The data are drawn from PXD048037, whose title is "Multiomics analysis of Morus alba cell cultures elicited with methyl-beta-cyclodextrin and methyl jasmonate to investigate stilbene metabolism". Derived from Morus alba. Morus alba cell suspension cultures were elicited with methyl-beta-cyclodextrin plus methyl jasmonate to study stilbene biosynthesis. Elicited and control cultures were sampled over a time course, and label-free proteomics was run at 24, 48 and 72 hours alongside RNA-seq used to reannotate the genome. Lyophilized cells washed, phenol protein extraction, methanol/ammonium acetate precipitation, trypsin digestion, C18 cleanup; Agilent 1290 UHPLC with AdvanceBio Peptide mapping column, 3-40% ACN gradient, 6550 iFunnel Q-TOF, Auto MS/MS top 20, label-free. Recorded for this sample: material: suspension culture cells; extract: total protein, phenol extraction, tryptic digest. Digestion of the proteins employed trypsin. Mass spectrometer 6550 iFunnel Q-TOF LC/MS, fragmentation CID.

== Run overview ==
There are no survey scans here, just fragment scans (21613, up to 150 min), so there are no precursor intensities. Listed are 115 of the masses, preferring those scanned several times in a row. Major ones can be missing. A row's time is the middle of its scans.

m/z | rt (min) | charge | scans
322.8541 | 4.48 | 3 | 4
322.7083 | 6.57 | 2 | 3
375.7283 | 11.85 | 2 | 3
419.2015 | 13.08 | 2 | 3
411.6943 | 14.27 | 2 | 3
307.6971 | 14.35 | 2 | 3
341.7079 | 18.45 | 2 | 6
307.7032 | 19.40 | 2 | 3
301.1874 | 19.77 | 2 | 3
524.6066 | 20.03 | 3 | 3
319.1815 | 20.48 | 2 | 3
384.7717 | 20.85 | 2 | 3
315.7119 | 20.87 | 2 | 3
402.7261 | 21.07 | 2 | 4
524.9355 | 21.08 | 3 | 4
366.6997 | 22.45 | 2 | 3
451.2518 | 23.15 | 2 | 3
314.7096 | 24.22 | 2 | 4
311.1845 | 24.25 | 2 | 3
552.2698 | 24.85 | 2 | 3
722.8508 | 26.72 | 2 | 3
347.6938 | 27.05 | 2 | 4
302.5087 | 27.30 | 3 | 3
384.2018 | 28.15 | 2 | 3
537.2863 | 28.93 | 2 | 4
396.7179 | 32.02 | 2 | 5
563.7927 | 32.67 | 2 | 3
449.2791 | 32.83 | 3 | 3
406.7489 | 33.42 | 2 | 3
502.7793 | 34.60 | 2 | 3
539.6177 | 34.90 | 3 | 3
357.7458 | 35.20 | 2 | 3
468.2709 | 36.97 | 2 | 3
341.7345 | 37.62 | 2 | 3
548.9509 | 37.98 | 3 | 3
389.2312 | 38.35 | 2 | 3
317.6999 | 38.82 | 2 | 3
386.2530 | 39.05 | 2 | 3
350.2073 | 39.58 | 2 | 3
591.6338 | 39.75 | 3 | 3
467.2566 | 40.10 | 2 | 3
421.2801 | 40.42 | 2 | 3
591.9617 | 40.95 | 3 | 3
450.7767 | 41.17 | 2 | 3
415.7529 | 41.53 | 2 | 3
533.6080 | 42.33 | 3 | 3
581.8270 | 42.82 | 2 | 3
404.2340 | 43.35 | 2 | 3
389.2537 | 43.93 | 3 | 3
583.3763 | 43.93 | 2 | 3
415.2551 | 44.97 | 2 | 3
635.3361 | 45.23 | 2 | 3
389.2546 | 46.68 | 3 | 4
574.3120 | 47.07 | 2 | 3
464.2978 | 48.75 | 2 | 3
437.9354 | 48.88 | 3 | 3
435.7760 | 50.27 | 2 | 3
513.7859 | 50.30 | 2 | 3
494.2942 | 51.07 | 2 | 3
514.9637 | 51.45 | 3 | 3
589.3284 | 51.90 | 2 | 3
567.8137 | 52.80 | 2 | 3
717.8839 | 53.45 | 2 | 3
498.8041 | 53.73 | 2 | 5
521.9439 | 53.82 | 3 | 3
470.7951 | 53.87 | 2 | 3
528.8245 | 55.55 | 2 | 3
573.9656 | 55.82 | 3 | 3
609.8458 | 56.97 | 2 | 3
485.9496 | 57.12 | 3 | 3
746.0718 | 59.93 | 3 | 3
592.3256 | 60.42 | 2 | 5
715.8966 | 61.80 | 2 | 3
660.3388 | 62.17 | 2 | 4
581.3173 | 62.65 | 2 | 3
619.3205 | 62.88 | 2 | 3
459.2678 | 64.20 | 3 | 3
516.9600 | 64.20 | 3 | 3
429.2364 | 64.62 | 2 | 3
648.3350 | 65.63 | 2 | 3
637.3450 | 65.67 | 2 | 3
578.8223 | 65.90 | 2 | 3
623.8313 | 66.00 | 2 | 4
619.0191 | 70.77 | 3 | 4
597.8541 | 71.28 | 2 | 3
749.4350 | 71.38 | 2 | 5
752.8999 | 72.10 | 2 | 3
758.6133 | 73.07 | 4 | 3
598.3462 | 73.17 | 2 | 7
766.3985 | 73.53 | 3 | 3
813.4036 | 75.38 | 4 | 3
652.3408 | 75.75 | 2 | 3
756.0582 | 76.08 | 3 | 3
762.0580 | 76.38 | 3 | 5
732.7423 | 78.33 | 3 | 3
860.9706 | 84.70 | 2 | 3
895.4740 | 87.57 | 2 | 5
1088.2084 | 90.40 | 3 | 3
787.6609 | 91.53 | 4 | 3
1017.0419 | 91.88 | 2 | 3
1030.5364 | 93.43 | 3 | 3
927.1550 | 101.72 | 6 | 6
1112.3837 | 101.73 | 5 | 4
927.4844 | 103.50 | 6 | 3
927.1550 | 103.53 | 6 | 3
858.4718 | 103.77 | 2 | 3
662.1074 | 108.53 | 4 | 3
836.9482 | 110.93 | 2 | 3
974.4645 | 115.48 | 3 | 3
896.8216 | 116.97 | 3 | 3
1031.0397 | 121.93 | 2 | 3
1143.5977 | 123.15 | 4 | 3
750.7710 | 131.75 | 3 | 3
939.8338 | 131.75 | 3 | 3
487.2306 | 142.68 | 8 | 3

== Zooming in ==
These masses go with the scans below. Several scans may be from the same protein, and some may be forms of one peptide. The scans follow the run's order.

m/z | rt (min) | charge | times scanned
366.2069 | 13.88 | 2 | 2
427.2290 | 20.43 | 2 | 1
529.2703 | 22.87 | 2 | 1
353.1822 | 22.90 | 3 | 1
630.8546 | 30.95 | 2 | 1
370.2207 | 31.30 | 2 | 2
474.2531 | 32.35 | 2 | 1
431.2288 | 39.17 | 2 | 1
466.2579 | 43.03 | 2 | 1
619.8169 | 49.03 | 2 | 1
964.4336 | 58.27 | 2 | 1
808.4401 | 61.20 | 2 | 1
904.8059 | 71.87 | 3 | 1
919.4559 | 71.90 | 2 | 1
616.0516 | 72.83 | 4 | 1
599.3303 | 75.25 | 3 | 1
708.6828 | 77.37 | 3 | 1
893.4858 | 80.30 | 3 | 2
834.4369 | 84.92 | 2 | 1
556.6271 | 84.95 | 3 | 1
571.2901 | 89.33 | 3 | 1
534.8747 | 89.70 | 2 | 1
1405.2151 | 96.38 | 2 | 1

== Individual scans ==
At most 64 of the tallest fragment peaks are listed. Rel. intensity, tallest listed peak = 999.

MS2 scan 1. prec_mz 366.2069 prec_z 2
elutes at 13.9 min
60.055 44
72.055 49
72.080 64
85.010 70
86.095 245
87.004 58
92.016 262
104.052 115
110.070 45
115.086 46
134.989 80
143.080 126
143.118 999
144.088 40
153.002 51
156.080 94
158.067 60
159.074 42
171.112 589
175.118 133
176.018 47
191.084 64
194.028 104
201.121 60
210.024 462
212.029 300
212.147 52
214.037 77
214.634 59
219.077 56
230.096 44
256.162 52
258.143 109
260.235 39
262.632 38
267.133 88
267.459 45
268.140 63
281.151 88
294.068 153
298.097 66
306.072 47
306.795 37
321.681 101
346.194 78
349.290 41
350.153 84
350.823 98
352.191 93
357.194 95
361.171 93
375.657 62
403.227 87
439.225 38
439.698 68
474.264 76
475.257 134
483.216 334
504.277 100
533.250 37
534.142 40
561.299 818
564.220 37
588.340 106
Match: AVSALDR
Conf.: 0.75
Also possible: none
Source protein: DNA-damage-repair/toleration protein (L484_012628, W9SHL7, Morus notabilis), if the peptide is right
Peak assignments: V immonium 72.080, L/I immonium 86.095, a2 143.118, internal SA 159.074, b2 171.112, y1 175.118, b3 258.143, y5++ 281.151, y6-H2O++ 321.681, y3 403.227, y4 474.264, y5 561.299

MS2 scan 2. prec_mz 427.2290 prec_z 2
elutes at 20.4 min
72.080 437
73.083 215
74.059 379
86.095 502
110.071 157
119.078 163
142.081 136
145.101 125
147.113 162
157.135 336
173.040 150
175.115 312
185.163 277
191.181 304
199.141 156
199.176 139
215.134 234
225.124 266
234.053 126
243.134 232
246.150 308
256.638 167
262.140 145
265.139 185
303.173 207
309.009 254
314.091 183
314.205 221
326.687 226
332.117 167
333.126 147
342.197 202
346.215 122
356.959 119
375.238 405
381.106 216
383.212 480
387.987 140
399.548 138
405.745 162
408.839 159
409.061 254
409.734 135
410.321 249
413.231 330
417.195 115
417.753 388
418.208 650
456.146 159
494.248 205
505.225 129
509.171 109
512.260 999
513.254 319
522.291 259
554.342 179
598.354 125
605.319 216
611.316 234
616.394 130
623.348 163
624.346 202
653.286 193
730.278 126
Match: (+27.99)-TLVEHAR
Conf.: 0.80
Also possible: none
Source protein: Proteasome subunit alpha type (L484_024735, W9RD00, Morus notabilis), if the peptide is right
Peak assignments: V immonium 72.080, T immonium 74.059, L/I immonium 86.095, H immonium 110.071, y1 175.115, a2 215.134, b2-H2O 225.124, b2 243.134, y2 246.150, a3 314.205, b3 342.197, y3 383.212, y4-H2O 494.248, y4 512.260, y5 611.316

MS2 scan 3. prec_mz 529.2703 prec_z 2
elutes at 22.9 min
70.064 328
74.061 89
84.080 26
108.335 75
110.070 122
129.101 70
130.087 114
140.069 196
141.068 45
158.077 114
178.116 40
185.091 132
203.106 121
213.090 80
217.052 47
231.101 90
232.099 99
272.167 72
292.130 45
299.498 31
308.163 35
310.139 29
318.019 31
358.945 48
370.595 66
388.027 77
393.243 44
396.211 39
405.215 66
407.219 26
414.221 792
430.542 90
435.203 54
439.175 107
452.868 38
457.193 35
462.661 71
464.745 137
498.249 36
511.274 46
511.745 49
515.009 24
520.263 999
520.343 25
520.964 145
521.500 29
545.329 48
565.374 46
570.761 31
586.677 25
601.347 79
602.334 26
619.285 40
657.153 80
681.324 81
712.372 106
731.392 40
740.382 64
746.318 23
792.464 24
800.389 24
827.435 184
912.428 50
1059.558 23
Match: ETPEAHVFK
Conf.: 0.90
Also possible: none
Source protein: SHSP domain-containing protein (L484_006034, W9QP55, Morus notabilis)
Peak assignments: P immonium 70.064, K-NH3 immonium 84.080, H immonium 110.070, y1-H2O 129.101, y1-NH3 130.087, a2 203.106, b2-H2O 213.090, b2 231.101, b3-H2O 310.139, y3 393.243, y7-H2O++ 405.215, y7++ 414.221, b4-H2O 439.175, b4 457.193, y8++ 464.745, parent-H2O++ 520.263, y5 601.347, y6-H2O 712.372, y7 827.435

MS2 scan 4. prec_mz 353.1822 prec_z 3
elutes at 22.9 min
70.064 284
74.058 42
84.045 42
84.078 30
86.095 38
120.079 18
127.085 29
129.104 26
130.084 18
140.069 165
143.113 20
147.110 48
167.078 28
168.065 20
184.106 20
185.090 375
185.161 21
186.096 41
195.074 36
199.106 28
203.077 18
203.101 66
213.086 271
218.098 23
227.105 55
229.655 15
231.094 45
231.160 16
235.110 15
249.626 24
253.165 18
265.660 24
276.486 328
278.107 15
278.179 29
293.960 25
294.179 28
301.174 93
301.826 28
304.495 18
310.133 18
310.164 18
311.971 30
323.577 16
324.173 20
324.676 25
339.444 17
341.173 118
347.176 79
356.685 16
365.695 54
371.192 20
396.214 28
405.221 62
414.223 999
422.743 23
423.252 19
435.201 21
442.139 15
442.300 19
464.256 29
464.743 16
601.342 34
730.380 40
The same neutral mass as scan 3, in a different charge state and at about the same time. Shared peaks include scan 3's b2, y5, y7++ and y8++.
Match: ETPEAHVFK
Conf.: 0.99
Also possible: none
Source protein: SHSP domain-containing protein (L484_006034, W9QP55, Morus notabilis)
Peak assignments: P immonium 70.064, y1++ 74.058, E-H2O immonium 84.045, F immonium 120.079, y1-NH3 130.084, y1 147.110, internal TP 199.106, a2 203.101, b2-H2O 213.086, b2 231.094, y4++ 265.660, y2 294.179, y5++ 301.174, b3-H2O 310.133, y8+++ 310.164, parent-H2O+++ 347.176, y6-H2O++ 356.685, y6++ 365.695, y7-H2O++ 405.221, y7++ 414.223, y8++ 464.743, y5 601.342, y6 730.380

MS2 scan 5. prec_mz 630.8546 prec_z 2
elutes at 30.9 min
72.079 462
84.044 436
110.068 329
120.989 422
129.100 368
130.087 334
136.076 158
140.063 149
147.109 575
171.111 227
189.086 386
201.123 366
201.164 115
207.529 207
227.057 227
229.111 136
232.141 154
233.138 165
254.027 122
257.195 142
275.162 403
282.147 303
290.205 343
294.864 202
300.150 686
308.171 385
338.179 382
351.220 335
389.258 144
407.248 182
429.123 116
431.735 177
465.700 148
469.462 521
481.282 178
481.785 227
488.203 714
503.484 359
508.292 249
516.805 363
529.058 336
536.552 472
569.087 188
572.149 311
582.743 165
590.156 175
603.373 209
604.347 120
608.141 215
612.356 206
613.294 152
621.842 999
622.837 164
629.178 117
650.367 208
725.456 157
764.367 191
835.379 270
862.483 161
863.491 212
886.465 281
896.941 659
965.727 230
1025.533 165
Match: EVAVHLHSLGAK
Conf.: 0.90
Also possible: none
Source protein: fructose-bisphosphate aldolase (L484_022958, W9RFS1, Morus notabilis)
Peak assignments: V immonium 72.079, E-H2O immonium 84.044, y1-NH3 130.087, a2 201.123, b3-H2O 282.147, b3 300.150, internal AVH 308.171, internal LHS 338.179, y9++ 481.282, y10-NH3++ 508.292, y10++ 516.805, y6 612.356, parent-H2O++ 621.842, y8 862.483, b10-H2O 1025.533

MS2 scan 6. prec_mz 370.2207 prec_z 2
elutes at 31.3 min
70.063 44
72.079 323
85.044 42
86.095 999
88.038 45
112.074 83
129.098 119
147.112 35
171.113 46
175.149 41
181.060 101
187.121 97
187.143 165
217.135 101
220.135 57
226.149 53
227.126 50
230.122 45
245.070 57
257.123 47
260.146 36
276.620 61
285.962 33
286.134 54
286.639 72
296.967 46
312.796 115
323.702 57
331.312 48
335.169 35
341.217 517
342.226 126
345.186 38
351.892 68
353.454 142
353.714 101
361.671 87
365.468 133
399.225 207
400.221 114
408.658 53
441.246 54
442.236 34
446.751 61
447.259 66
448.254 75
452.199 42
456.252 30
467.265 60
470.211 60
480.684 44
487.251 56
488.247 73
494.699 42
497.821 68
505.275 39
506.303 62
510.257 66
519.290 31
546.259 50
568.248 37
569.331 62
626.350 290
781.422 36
Match: LGIDPPK
Conf.: 0.98
Also possible: none
Source protein: 26S protease regulatory subunit 7 (L484_017980, W9R261, Morus notabilis)
Peak assignments: P immonium 70.063, L/I immonium 86.095, D immonium 88.038, y1 147.112, b2 171.113, y3 341.217, b4 399.225, y4 456.252, y5 569.331, y6 626.350

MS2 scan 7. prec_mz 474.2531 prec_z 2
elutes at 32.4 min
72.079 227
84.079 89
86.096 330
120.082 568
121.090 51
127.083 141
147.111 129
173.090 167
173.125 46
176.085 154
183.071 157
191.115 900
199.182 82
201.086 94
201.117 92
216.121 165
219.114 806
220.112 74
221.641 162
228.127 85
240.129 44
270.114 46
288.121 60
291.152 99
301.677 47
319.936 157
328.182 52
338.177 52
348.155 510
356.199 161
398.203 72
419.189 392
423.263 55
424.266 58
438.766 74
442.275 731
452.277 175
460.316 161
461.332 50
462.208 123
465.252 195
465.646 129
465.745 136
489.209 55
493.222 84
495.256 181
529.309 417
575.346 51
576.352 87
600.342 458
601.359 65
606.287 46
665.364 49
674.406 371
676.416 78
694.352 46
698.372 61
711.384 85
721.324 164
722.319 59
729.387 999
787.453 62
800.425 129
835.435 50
Match: FAEASPLGR
Conf.: 0.99
Also possible: none
Source protein: fructose-bisphosphate aldolase (L484_022958, W9RFS1, Morus notabilis)
Peak assignments: L/I immonium 86.096, F immonium 120.082, internal AE-CO 173.090, a2 191.115, internal AE 201.086, b2 219.114, y4++ 221.641, internal EAS 288.121, b3 348.155, b4 419.189, y4-H2O 424.266, y4 442.275, parent-H2O++ 465.252, y5 529.309, y6 600.342, y7-H2O 711.384, y7 729.387, y8 800.425

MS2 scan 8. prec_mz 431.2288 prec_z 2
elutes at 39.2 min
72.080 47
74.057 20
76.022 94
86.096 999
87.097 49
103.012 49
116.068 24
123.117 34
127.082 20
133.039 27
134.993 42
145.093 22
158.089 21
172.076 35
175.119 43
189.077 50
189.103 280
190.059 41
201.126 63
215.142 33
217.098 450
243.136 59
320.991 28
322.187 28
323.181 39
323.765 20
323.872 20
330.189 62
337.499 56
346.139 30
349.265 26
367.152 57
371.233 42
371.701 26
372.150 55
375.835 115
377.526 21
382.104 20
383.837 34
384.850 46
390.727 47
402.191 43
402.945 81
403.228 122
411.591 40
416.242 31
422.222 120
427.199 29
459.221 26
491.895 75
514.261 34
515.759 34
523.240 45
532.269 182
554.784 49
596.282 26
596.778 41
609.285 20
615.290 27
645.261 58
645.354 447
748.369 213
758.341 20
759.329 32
Match: LCLEVER
Conf.: 0.95
Also possible: none
Source protein: UspA domain-containing protein (L484_000044, W9SF43, Morus notabilis)
Peak assignments: V immonium 72.080, L/I immonium 86.096, y1-NH3 158.089, y1 175.119, a2 189.103, b2 217.098, y5++ 323.181, b3 330.189, internal CLE 346.139, y3 403.228, parent-H2O++ 422.222, b4 459.221, y4-H2O 514.261, y4 532.269, y5 645.354, y6 748.369

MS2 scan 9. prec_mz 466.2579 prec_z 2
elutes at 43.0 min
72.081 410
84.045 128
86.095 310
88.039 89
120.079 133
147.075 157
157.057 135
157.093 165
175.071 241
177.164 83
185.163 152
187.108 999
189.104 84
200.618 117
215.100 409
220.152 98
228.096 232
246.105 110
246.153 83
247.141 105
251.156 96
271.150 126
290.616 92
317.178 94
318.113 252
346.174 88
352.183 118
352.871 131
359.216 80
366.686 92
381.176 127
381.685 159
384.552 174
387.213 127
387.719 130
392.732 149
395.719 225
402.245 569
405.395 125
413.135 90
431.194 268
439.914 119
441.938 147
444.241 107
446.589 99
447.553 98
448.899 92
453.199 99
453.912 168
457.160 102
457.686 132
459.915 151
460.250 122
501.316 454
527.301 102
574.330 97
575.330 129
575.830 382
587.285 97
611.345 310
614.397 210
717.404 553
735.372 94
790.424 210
Match: DVCIVGVAR
Conf.: 0.99
Also possible: none
Source protein: Acetyl-CoA acetyltransferase 1 (AACT1, A0A1D8KVU8, Morus alba)
Peak assignments: V immonium 72.081, L/I immonium 86.095, a1 88.039, a2 187.108, b2 215.100, y2 246.153, y5++ 251.156, b3 318.113, y4 402.245, b4 431.194, y5 501.316, b6 587.285, y6 614.397, y7 717.404

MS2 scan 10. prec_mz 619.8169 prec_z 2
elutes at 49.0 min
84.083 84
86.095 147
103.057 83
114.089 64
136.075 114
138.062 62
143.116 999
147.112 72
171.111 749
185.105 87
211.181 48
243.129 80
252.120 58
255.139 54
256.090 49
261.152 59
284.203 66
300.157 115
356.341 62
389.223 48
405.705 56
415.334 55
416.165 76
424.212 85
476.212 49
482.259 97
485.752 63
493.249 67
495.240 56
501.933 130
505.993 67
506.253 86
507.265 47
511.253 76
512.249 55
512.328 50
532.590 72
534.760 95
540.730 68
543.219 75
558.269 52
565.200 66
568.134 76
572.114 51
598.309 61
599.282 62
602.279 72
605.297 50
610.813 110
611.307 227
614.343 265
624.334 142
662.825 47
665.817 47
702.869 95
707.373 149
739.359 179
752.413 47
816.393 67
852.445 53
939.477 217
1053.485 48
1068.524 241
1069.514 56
Match: GIESLDLSYNK
Conf.: 0.99
Also possible: none
Source protein: DNA-damage-repair/toleration protein (L484_012628, W9SHL7, Morus notabilis)
Peak assignments: L/I immonium 86.095, Y immonium 136.075, a2 143.116, y1 147.112, b2 171.111, y2 261.152, b3 300.157, y3 424.212, b5-H2O 482.259, y4-H2O 493.249, y4 511.253, y9++ 534.760, parent-H2O++ 610.813, parent-NH3++ 611.307, y5 624.334, y6 739.359, y7 852.445, y8 939.477, y9 1068.524

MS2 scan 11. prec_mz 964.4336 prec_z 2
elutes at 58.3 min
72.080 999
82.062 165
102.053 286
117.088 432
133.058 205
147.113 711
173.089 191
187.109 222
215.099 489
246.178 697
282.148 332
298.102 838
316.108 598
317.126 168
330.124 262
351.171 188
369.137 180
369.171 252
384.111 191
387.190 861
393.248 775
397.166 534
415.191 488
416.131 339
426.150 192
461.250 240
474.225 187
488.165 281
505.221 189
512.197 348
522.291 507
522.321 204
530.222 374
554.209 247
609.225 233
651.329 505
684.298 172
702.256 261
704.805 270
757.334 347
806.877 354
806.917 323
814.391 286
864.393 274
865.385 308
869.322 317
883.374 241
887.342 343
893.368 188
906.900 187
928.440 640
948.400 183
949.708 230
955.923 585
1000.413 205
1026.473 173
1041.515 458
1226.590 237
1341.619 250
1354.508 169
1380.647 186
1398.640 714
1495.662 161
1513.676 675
Match: EADVDGDGQINYEEFVK
Conf.: 0.99
Also possible: none
Source protein: Calmodulin-related protein (L484_022525, W9SI08, Morus notabilis)
Peak assignments: V immonium 72.080, a1 102.053, y1 147.113, a2 173.089, internal DV 215.099, y2 246.178, b3-H2O 298.102, b3 316.108, internal DVD 330.124, y3 393.248, b4-H2O 397.166, internal EEFV 505.221, b5-H2O 512.197, y4 522.291, y5 651.329, b7 702.256, y13++ 757.334, y14++ 806.877, y6 814.391, y15++ 864.393, b9-H2O 869.322, b9 887.342, y7 928.440, parent-NH3++ 955.923, b10 1000.413, y8 1041.515, y10 1226.590, y11 1341.619, y12-H2O 1380.647, y12 1398.640, y13-H2O 1495.662, y13 1513.676

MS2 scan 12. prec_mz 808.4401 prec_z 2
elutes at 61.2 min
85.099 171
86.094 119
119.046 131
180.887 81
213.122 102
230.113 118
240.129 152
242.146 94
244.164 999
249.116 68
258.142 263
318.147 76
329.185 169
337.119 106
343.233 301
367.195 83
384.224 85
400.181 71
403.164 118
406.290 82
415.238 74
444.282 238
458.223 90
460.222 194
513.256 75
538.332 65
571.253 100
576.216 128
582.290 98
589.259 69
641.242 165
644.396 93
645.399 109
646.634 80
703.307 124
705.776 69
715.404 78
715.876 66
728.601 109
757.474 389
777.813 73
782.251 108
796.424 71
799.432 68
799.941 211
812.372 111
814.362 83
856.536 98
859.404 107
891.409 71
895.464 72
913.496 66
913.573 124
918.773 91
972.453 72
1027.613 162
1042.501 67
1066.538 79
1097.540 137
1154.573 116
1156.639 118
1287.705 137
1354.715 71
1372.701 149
Match: VSAAMENGVLTVTVPK
Conf.: 0.99
Also possible: none
Source protein: SHSP domain-containing protein (L484_006034, W9QP55, Morus notabilis)
Peak assignments: L/I immonium 86.094, internal SAA 230.113, y2 244.164, b3 258.142, b4 329.185, y3 343.233, internal NGVL 384.224, internal ENGV 400.181, internal AAME 403.164, y4 444.282, b5 460.222, b6-H2O 571.253, b6 589.259, y6 644.396, b7 703.307, y14++ 715.404, y7 757.474, parent-H2O++ 799.432, parent-NH3++ 799.941, y8 856.536, b9 859.404, y9 913.573, y10 1027.613, b12-H2O 1154.573, y11 1156.639, y12 1287.705, b14-H2O 1354.715, b14 1372.701

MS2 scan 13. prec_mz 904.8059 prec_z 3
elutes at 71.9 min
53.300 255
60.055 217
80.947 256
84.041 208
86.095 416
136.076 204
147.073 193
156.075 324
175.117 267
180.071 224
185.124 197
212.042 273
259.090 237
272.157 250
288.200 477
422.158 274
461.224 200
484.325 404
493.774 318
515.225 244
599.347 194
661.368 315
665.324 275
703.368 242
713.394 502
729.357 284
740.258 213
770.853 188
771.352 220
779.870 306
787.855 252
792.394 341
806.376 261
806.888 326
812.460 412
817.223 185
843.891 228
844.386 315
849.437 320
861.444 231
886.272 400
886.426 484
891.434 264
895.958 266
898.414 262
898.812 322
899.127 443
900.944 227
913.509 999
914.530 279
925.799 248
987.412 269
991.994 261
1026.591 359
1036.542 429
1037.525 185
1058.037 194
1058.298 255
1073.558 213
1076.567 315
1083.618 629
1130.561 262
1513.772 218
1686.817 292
Match: LEGHSATIQVYEETAGLTVNDPVLR
Conf.: 0.90
Also possible: none
Source protein: V-type proton ATPase catalytic subunit A (L484_003800, W9S238, Morus notabilis)
Peak assignments: L/I immonium 86.095, Y immonium 136.076, y1 175.117, internal EE 259.090, a3 272.157, y2 288.200, internal YEE 422.158, y4 484.325, y5 599.347, y6 713.394, b13++ 729.357, b14-H2O++ 770.853, b14-NH3++ 771.352, b14++ 779.870, b15-H2O++ 806.376, b15-NH3++ 806.888, y7 812.460, b16++ 843.891, b16++ 13C 844.386, b17-H2O++ 891.434, parent-H2O+++ 898.812, parent-NH3+++ 899.127, y8 913.509, b19-NH3++ 991.994, y9 1026.591, b10 1036.542, y10 1083.618, y14 1513.772, b16 1686.817

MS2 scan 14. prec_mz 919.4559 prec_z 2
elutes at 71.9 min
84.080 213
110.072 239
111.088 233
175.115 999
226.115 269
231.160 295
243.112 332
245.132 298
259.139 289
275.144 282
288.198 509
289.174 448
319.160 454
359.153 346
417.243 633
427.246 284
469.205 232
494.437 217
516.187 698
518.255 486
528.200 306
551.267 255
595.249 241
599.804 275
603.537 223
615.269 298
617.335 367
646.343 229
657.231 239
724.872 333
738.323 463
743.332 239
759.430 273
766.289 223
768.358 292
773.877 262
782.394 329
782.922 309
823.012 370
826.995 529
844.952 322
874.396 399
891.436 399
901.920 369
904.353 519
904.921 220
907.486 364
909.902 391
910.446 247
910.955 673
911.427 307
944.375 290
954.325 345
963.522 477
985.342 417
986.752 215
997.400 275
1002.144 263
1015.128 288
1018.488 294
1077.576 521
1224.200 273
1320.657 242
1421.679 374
Match: (+27.99)-VFDKDQNGFISAAELR
Conf.: 0.85
Also possible: none
Source protein: Calmodulin-related protein (L484_022525, W9SI08, Morus notabilis)
Peak assignments: K-NH3 immonium 84.080, y1 175.115, b2 275.144, y2 288.198, internal DKD 359.153, y3 417.243, b4 518.255, b5-H2O 615.269, y6 646.343, y13++ 724.872, b6-H2O 743.332, y7 759.430, y14-NH3++ 773.877, y14++ 782.394, parent-H2O++ 910.446, parent-NH3++ 910.955, y9 963.522, y10 1077.576, y12 1320.657, b13 1421.679

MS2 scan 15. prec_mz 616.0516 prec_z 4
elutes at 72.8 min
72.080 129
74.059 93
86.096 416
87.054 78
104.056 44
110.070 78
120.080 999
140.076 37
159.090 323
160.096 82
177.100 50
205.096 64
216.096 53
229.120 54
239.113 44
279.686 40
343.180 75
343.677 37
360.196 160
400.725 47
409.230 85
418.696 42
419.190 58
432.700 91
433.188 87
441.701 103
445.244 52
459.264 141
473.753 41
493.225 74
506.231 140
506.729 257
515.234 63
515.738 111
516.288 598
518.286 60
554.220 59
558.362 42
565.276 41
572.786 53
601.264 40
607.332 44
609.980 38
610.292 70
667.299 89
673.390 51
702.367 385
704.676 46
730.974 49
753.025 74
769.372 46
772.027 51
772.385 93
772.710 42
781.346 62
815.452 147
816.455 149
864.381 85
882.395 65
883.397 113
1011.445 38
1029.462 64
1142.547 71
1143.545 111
Match: unidentified

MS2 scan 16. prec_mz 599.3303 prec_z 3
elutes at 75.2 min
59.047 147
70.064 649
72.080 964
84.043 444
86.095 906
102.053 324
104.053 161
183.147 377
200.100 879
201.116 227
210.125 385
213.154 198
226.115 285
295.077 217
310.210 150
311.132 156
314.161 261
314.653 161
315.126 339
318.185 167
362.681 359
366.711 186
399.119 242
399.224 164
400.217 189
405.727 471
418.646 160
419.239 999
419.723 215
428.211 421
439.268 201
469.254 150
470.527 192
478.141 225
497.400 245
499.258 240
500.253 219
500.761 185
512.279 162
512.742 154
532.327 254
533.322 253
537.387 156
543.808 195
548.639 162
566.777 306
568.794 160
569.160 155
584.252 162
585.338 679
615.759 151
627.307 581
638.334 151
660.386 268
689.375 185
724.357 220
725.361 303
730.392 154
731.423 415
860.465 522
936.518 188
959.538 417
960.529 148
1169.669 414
Match: AQDLAQPLVEAQIPFR
Conf.: 0.99
Also possible: none
Source protein: a variant or close relative of UspA domain-containing protein (L484_000044, W9SF43, Morus notabilis)
Peak assignments: P immonium 70.064, V immonium 72.080, L/I immonium 86.095, b2 200.100, y3++ 210.125, b3 315.126, a4 400.217, y3 419.239, b4 428.211, b5 499.258, y4 532.327, y10++ 585.338, b6 627.307, y5 660.386, b7 724.357, y6 731.423, y7 860.465, b9 936.518, y8 959.538, y10 1169.669

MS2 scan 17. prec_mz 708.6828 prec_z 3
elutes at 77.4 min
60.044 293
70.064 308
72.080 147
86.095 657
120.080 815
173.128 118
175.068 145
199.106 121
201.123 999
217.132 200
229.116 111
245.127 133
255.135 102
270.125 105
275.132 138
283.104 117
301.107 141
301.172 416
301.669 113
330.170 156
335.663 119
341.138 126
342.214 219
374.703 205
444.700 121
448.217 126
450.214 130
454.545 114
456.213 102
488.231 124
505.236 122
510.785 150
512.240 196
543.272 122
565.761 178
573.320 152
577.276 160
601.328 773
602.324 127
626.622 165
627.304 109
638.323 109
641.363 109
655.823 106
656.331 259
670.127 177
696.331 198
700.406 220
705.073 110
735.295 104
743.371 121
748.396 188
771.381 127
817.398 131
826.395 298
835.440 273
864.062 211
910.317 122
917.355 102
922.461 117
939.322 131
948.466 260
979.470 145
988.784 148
Match: DIPFPNSLSSSGSSFPELSR
Conf.: 0.90
Also possible: none
Source protein: SHSP domain-containing protein (L484_006034, W9QP55, Morus notabilis)
Peak assignments: S immonium 60.044, P immonium 70.064, L/I immonium 86.095, F immonium 120.080, a2 201.123, b2 229.116, y2-NH3 245.127, y5++ 301.172, y6++ 374.703, y11++ 577.276, y5 601.328, a7 743.371, y6 748.396, b7 771.381, y16-H2O++ 817.398, y16++ 826.395, y7 835.440, y8 922.461, y18++ 948.466, y9 979.470

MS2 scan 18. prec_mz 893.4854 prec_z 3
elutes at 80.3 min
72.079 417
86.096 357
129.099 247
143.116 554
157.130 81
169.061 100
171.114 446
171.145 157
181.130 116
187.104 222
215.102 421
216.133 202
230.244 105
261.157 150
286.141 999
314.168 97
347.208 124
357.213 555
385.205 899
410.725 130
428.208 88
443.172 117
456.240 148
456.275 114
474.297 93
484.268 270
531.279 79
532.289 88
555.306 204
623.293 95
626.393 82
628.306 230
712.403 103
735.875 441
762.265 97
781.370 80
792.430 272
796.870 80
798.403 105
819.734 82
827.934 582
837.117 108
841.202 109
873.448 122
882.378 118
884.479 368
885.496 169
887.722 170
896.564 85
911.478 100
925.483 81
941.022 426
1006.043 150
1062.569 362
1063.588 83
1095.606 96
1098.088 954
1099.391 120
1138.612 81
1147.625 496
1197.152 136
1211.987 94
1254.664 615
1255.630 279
Match: AVDVVANELIAISKPGEVDQVQLDR
Conf.: 0.99
Also possible: none
Source protein: Complex III subunit II (a-MPP, Q948V5, Morus alba)
Peak assignments: V immonium 72.079, L/I immonium 86.096, a2 143.116, b2 171.114, internal VD 215.102, internal SK 216.133, b3 286.141, internal VDV 314.168, a4 357.213, b4 385.205, b5 484.268, y4 531.279, b6 555.306, y11++ 628.306, b14++ 712.403, y13++ 735.875, b8-NH3 781.370, y14++ 792.430, b8 798.403, y15++ 827.934, y7 873.448, y16++ 884.479, b9 911.478, y17++ 941.022, y19++ 1062.569, b11 1095.606, y20++ 1098.088, b22++ 1138.612, y21++ 1147.625, y22++ 1197.152, y23++ 1254.664, y11 1255.630

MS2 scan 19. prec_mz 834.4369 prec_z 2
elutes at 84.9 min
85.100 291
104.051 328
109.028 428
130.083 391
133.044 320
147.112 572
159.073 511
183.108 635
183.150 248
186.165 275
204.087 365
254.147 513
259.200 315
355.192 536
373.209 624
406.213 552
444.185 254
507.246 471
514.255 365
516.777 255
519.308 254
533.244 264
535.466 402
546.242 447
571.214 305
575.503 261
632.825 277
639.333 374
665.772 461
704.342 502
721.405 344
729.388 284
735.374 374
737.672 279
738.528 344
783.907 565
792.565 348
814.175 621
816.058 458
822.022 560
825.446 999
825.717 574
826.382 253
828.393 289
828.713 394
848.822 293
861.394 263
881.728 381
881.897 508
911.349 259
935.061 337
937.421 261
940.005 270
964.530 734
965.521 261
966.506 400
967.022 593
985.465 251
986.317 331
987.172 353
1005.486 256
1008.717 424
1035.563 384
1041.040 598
Match: TPMGGFLGTLSSLSATK
Conf.: 0.90
Also possible: none
Source protein: Acetyl-CoA acetyltransferase 1 (AACT1, A0A1D8KVU8, Morus alba)
Peak assignments: M immonium 104.051, y1-NH3 130.083, y1 147.112, b5 444.185, y5 519.308, y13-NH3++ 632.825, b7 704.342, y15++ 735.374, y16++ 783.907, parent-H2O++ 825.446, y10 964.530

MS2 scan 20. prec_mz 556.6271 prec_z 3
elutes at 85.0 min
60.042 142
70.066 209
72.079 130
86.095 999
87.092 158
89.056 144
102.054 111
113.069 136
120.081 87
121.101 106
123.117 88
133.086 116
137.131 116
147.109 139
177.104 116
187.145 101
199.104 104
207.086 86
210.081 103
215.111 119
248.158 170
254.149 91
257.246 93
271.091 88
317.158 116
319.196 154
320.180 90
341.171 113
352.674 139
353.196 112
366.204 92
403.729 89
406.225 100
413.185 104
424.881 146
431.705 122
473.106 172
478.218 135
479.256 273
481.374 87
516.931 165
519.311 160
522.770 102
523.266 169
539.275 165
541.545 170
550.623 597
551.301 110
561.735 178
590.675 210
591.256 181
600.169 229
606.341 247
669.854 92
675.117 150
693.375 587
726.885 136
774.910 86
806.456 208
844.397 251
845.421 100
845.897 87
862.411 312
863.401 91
Match: TPMGGFLGTLSSLSATK
Conf.: 0.99
Also possible: none
Source protein: Acetyl-CoA acetyltransferase 1 (AACT1, A0A1D8KVU8, Morus alba)
Peak assignments: P immonium 70.066, L/I immonium 86.095, F immonium 120.081, y1 147.109, b2 199.104, y2 248.158, y3 319.196, y8++ 403.729, y4 406.225, y5 519.311, parent-H2O+++ 550.623, b6 591.256, y6 606.341, y14++ 669.854, y7 693.375, y15-NH3++ 726.885, y16-H2O++ 774.910, y8 806.456, b9-H2O 844.397, b9 862.411

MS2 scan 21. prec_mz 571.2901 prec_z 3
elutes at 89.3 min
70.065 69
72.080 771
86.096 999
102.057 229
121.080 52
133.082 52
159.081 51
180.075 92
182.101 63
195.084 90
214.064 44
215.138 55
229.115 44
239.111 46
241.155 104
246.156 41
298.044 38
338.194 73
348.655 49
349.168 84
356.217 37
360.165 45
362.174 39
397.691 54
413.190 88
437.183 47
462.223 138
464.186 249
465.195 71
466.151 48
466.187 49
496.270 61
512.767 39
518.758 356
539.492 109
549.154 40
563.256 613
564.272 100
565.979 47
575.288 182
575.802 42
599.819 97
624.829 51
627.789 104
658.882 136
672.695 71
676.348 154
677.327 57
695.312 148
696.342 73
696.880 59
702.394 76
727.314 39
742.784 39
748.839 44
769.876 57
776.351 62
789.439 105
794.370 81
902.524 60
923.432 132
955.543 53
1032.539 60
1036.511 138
Match: THVPEMVELLVDCAR
Conf.: 0.99
Also possible: none
Source protein: Complex III subunit II (a-MPP, Q948V5, Morus alba)
Peak assignments: P immonium 70.065, V immonium 72.080, L/I immonium 86.096, internal VE 229.115, b2 239.111, y2 246.156, y3 349.168, internal ELL 356.217, b7++ 397.691, b8++ 462.223, y4 464.186, b9++ 518.758, y5 563.256, b5 564.272, b11++ 624.829, y6 676.348, b6 695.312, y7 789.439, b8 923.432, b9 1036.511

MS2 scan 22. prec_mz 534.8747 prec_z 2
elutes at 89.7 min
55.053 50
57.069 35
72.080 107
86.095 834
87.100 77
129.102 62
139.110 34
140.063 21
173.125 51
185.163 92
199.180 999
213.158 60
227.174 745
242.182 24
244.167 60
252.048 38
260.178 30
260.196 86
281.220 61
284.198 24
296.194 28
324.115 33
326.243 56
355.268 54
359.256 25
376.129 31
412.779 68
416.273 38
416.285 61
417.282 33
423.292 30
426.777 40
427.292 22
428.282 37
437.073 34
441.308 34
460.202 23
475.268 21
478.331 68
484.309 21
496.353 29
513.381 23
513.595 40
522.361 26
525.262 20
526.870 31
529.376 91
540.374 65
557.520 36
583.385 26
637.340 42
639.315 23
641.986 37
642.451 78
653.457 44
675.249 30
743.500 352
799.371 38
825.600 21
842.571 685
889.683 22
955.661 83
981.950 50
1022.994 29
Match: ILVTLLGVLK
Conf.: 0.50
Also possible: ILVTLIGVLK (confidence 0.50)
Source protein: Acetyl-CoA acetyltransferase 1 (AACT1, A0A1D8KVU8, Morus alba)
Peak assignments, taking the likeliest candidate: V immonium 72.080, L/I immonium 86.095, L/I immonium 13C 87.100, y1-H2O 129.102, internal LV-CO 185.163, a2 199.180, internal LV 213.158, b2 227.174, y2 260.196, internal LLG 284.198, b3 326.243, y8-H2O++ 412.779, y4 416.285, b4 427.292, y9++ 478.331, b5-H2O 522.361, y5 529.376, b5 540.374, y6 642.451, b6 653.457, y7 743.500, y8 842.571, y9 955.661

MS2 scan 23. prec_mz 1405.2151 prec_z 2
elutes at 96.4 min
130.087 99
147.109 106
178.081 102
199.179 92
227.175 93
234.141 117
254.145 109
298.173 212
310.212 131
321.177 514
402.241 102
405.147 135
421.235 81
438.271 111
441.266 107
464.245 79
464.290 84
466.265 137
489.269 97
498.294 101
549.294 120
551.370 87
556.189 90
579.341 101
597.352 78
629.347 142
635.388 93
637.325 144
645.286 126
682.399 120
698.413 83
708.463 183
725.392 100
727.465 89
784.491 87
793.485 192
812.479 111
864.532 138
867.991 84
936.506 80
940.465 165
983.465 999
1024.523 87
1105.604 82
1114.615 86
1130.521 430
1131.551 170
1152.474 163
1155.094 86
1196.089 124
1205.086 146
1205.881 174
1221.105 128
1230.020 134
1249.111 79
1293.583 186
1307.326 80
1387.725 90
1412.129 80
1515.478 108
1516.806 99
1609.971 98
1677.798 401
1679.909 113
Match: LLSSPVTLASYGDVLYFPSYDTVSSK
Conf.: 0.90
Also possible: none
Source protein: Complex III subunit II (a-MPP, Q948V5, Morus alba)
Peak assignments: y1-NH3 130.087, a2 199.179, b2 227.175, y2 234.141, internal PVT 298.173, y3 321.177, y4-H2O 402.241, b5 498.294, b6-H2O 579.341, b6 597.352, b7 698.413, b8-H2O 793.485, b9-H2O 864.532, y9 983.465, b11-H2O 1114.615, y10 1130.521, y22-H2O++ 1196.089, y22++ 1205.086, y11 1293.583, b15 1516.806, y15 1677.798, b16 1679.909

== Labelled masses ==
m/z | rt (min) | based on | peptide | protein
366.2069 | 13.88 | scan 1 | AVSALDR (uncertain) | DNA-damage-repair/toleration protein (W9SHL7), if the peptide is right
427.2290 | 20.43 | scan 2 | (+27.99)-TLVEHAR (uncertain) | Proteasome subunit alpha type (W9RD00), if the peptide is right
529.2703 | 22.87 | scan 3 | ETPEAHVFK | SHSP domain-containing protein (W9QP55)
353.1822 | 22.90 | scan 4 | ETPEAHVFK | SHSP domain-containing protein (W9QP55)
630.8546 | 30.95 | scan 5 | EVAVHLHSLGAK | fructose-bisphosphate aldolase (W9RFS1)
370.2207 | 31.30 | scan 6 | LGIDPPK | 26S protease regulatory subunit 7 (W9R261)
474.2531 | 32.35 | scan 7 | FAEASPLGR | fructose-bisphosphate aldolase (W9RFS1)
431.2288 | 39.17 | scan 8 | LCLEVER | UspA domain-containing protein (W9SF43)
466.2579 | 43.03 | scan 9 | DVCIVGVAR | AACT1
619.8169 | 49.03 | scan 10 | GIESLDLSYNK | DNA-damage-repair/toleration protein (W9SHL7)
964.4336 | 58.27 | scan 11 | EADVDGDGQINYEEFVK | Calmodulin-related protein (W9SI08)
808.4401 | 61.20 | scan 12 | VSAAMENGVLTVTVPK | SHSP domain-containing protein (W9QP55)
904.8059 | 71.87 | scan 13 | LEGHSATIQVYEETAGLTVNDPVLR | V-type proton ATPase catalytic subunit A (W9S238)
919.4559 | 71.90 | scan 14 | (+27.99)-VFDKDQNGFISAAELR | Calmodulin-related protein (W9SI08)
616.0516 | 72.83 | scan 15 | unknown | -
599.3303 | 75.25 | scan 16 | AQDLAQPLVEAQIPFR | a variant or close relative of UspA domain-containing protein (W9SF43)
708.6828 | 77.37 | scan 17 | DIPFPNSLSSSGSSFPELSR | SHSP domain-containing protein (W9QP55)
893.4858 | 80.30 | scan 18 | AVDVVANELIAISKPGEVDQVQLDR | a-MPP
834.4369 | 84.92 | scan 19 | TPMGGFLGTLSSLSATK | AACT1
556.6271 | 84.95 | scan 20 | TPMGGFLGTLSSLSATK | AACT1
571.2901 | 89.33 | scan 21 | THVPEMVELLVDCAR | a-MPP
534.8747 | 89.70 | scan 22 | ILVTLLGVLK (I or L uncertain) | AACT1
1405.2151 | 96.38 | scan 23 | LLSSPVTLASYGDVLYFPSYDTVSSK | a-MPP

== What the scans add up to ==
- Scans 3, 4, 12 and 17: 3 peptides of SHSP domain-containing protein (L484_006034, W9QP55, Morus notabilis). These scans cover residues 29-48, 62-70 and 133-148 of its 164 residues.
- Scans 5 and 7: 2 peptides of fructose-bisphosphate aldolase (L484_022958, W9RFS1, Morus notabilis). These scans cover residues 25-36 and 210-218 of its 595 residues.
- Scans 8 and 16: 2 peptides of UspA domain-containing protein (L484_000044, W9SF43, Morus notabilis) or of its close relatives.
- Scans 9, 19, 20 and 22: 3 peptides of Acetyl-CoA acetyltransferase 1 (AACT1, A0A1D8KVU8, Morus alba). These scans cover residues 12-37 and 368-377 of its 403 residues.
- Scans 11 and 14: 2 peptides of Calmodulin-related protein (L484_022525, W9SI08, Morus notabilis). These scans cover residues 92-107 and 128-144 of its 149 residues.
- Scans 18, 21 and 23: 3 peptides of Complex III subunit II (a-MPP, Q948V5, Morus alba). These scans cover residues 164-178, 395-419 and 477-502 of its 506 residues.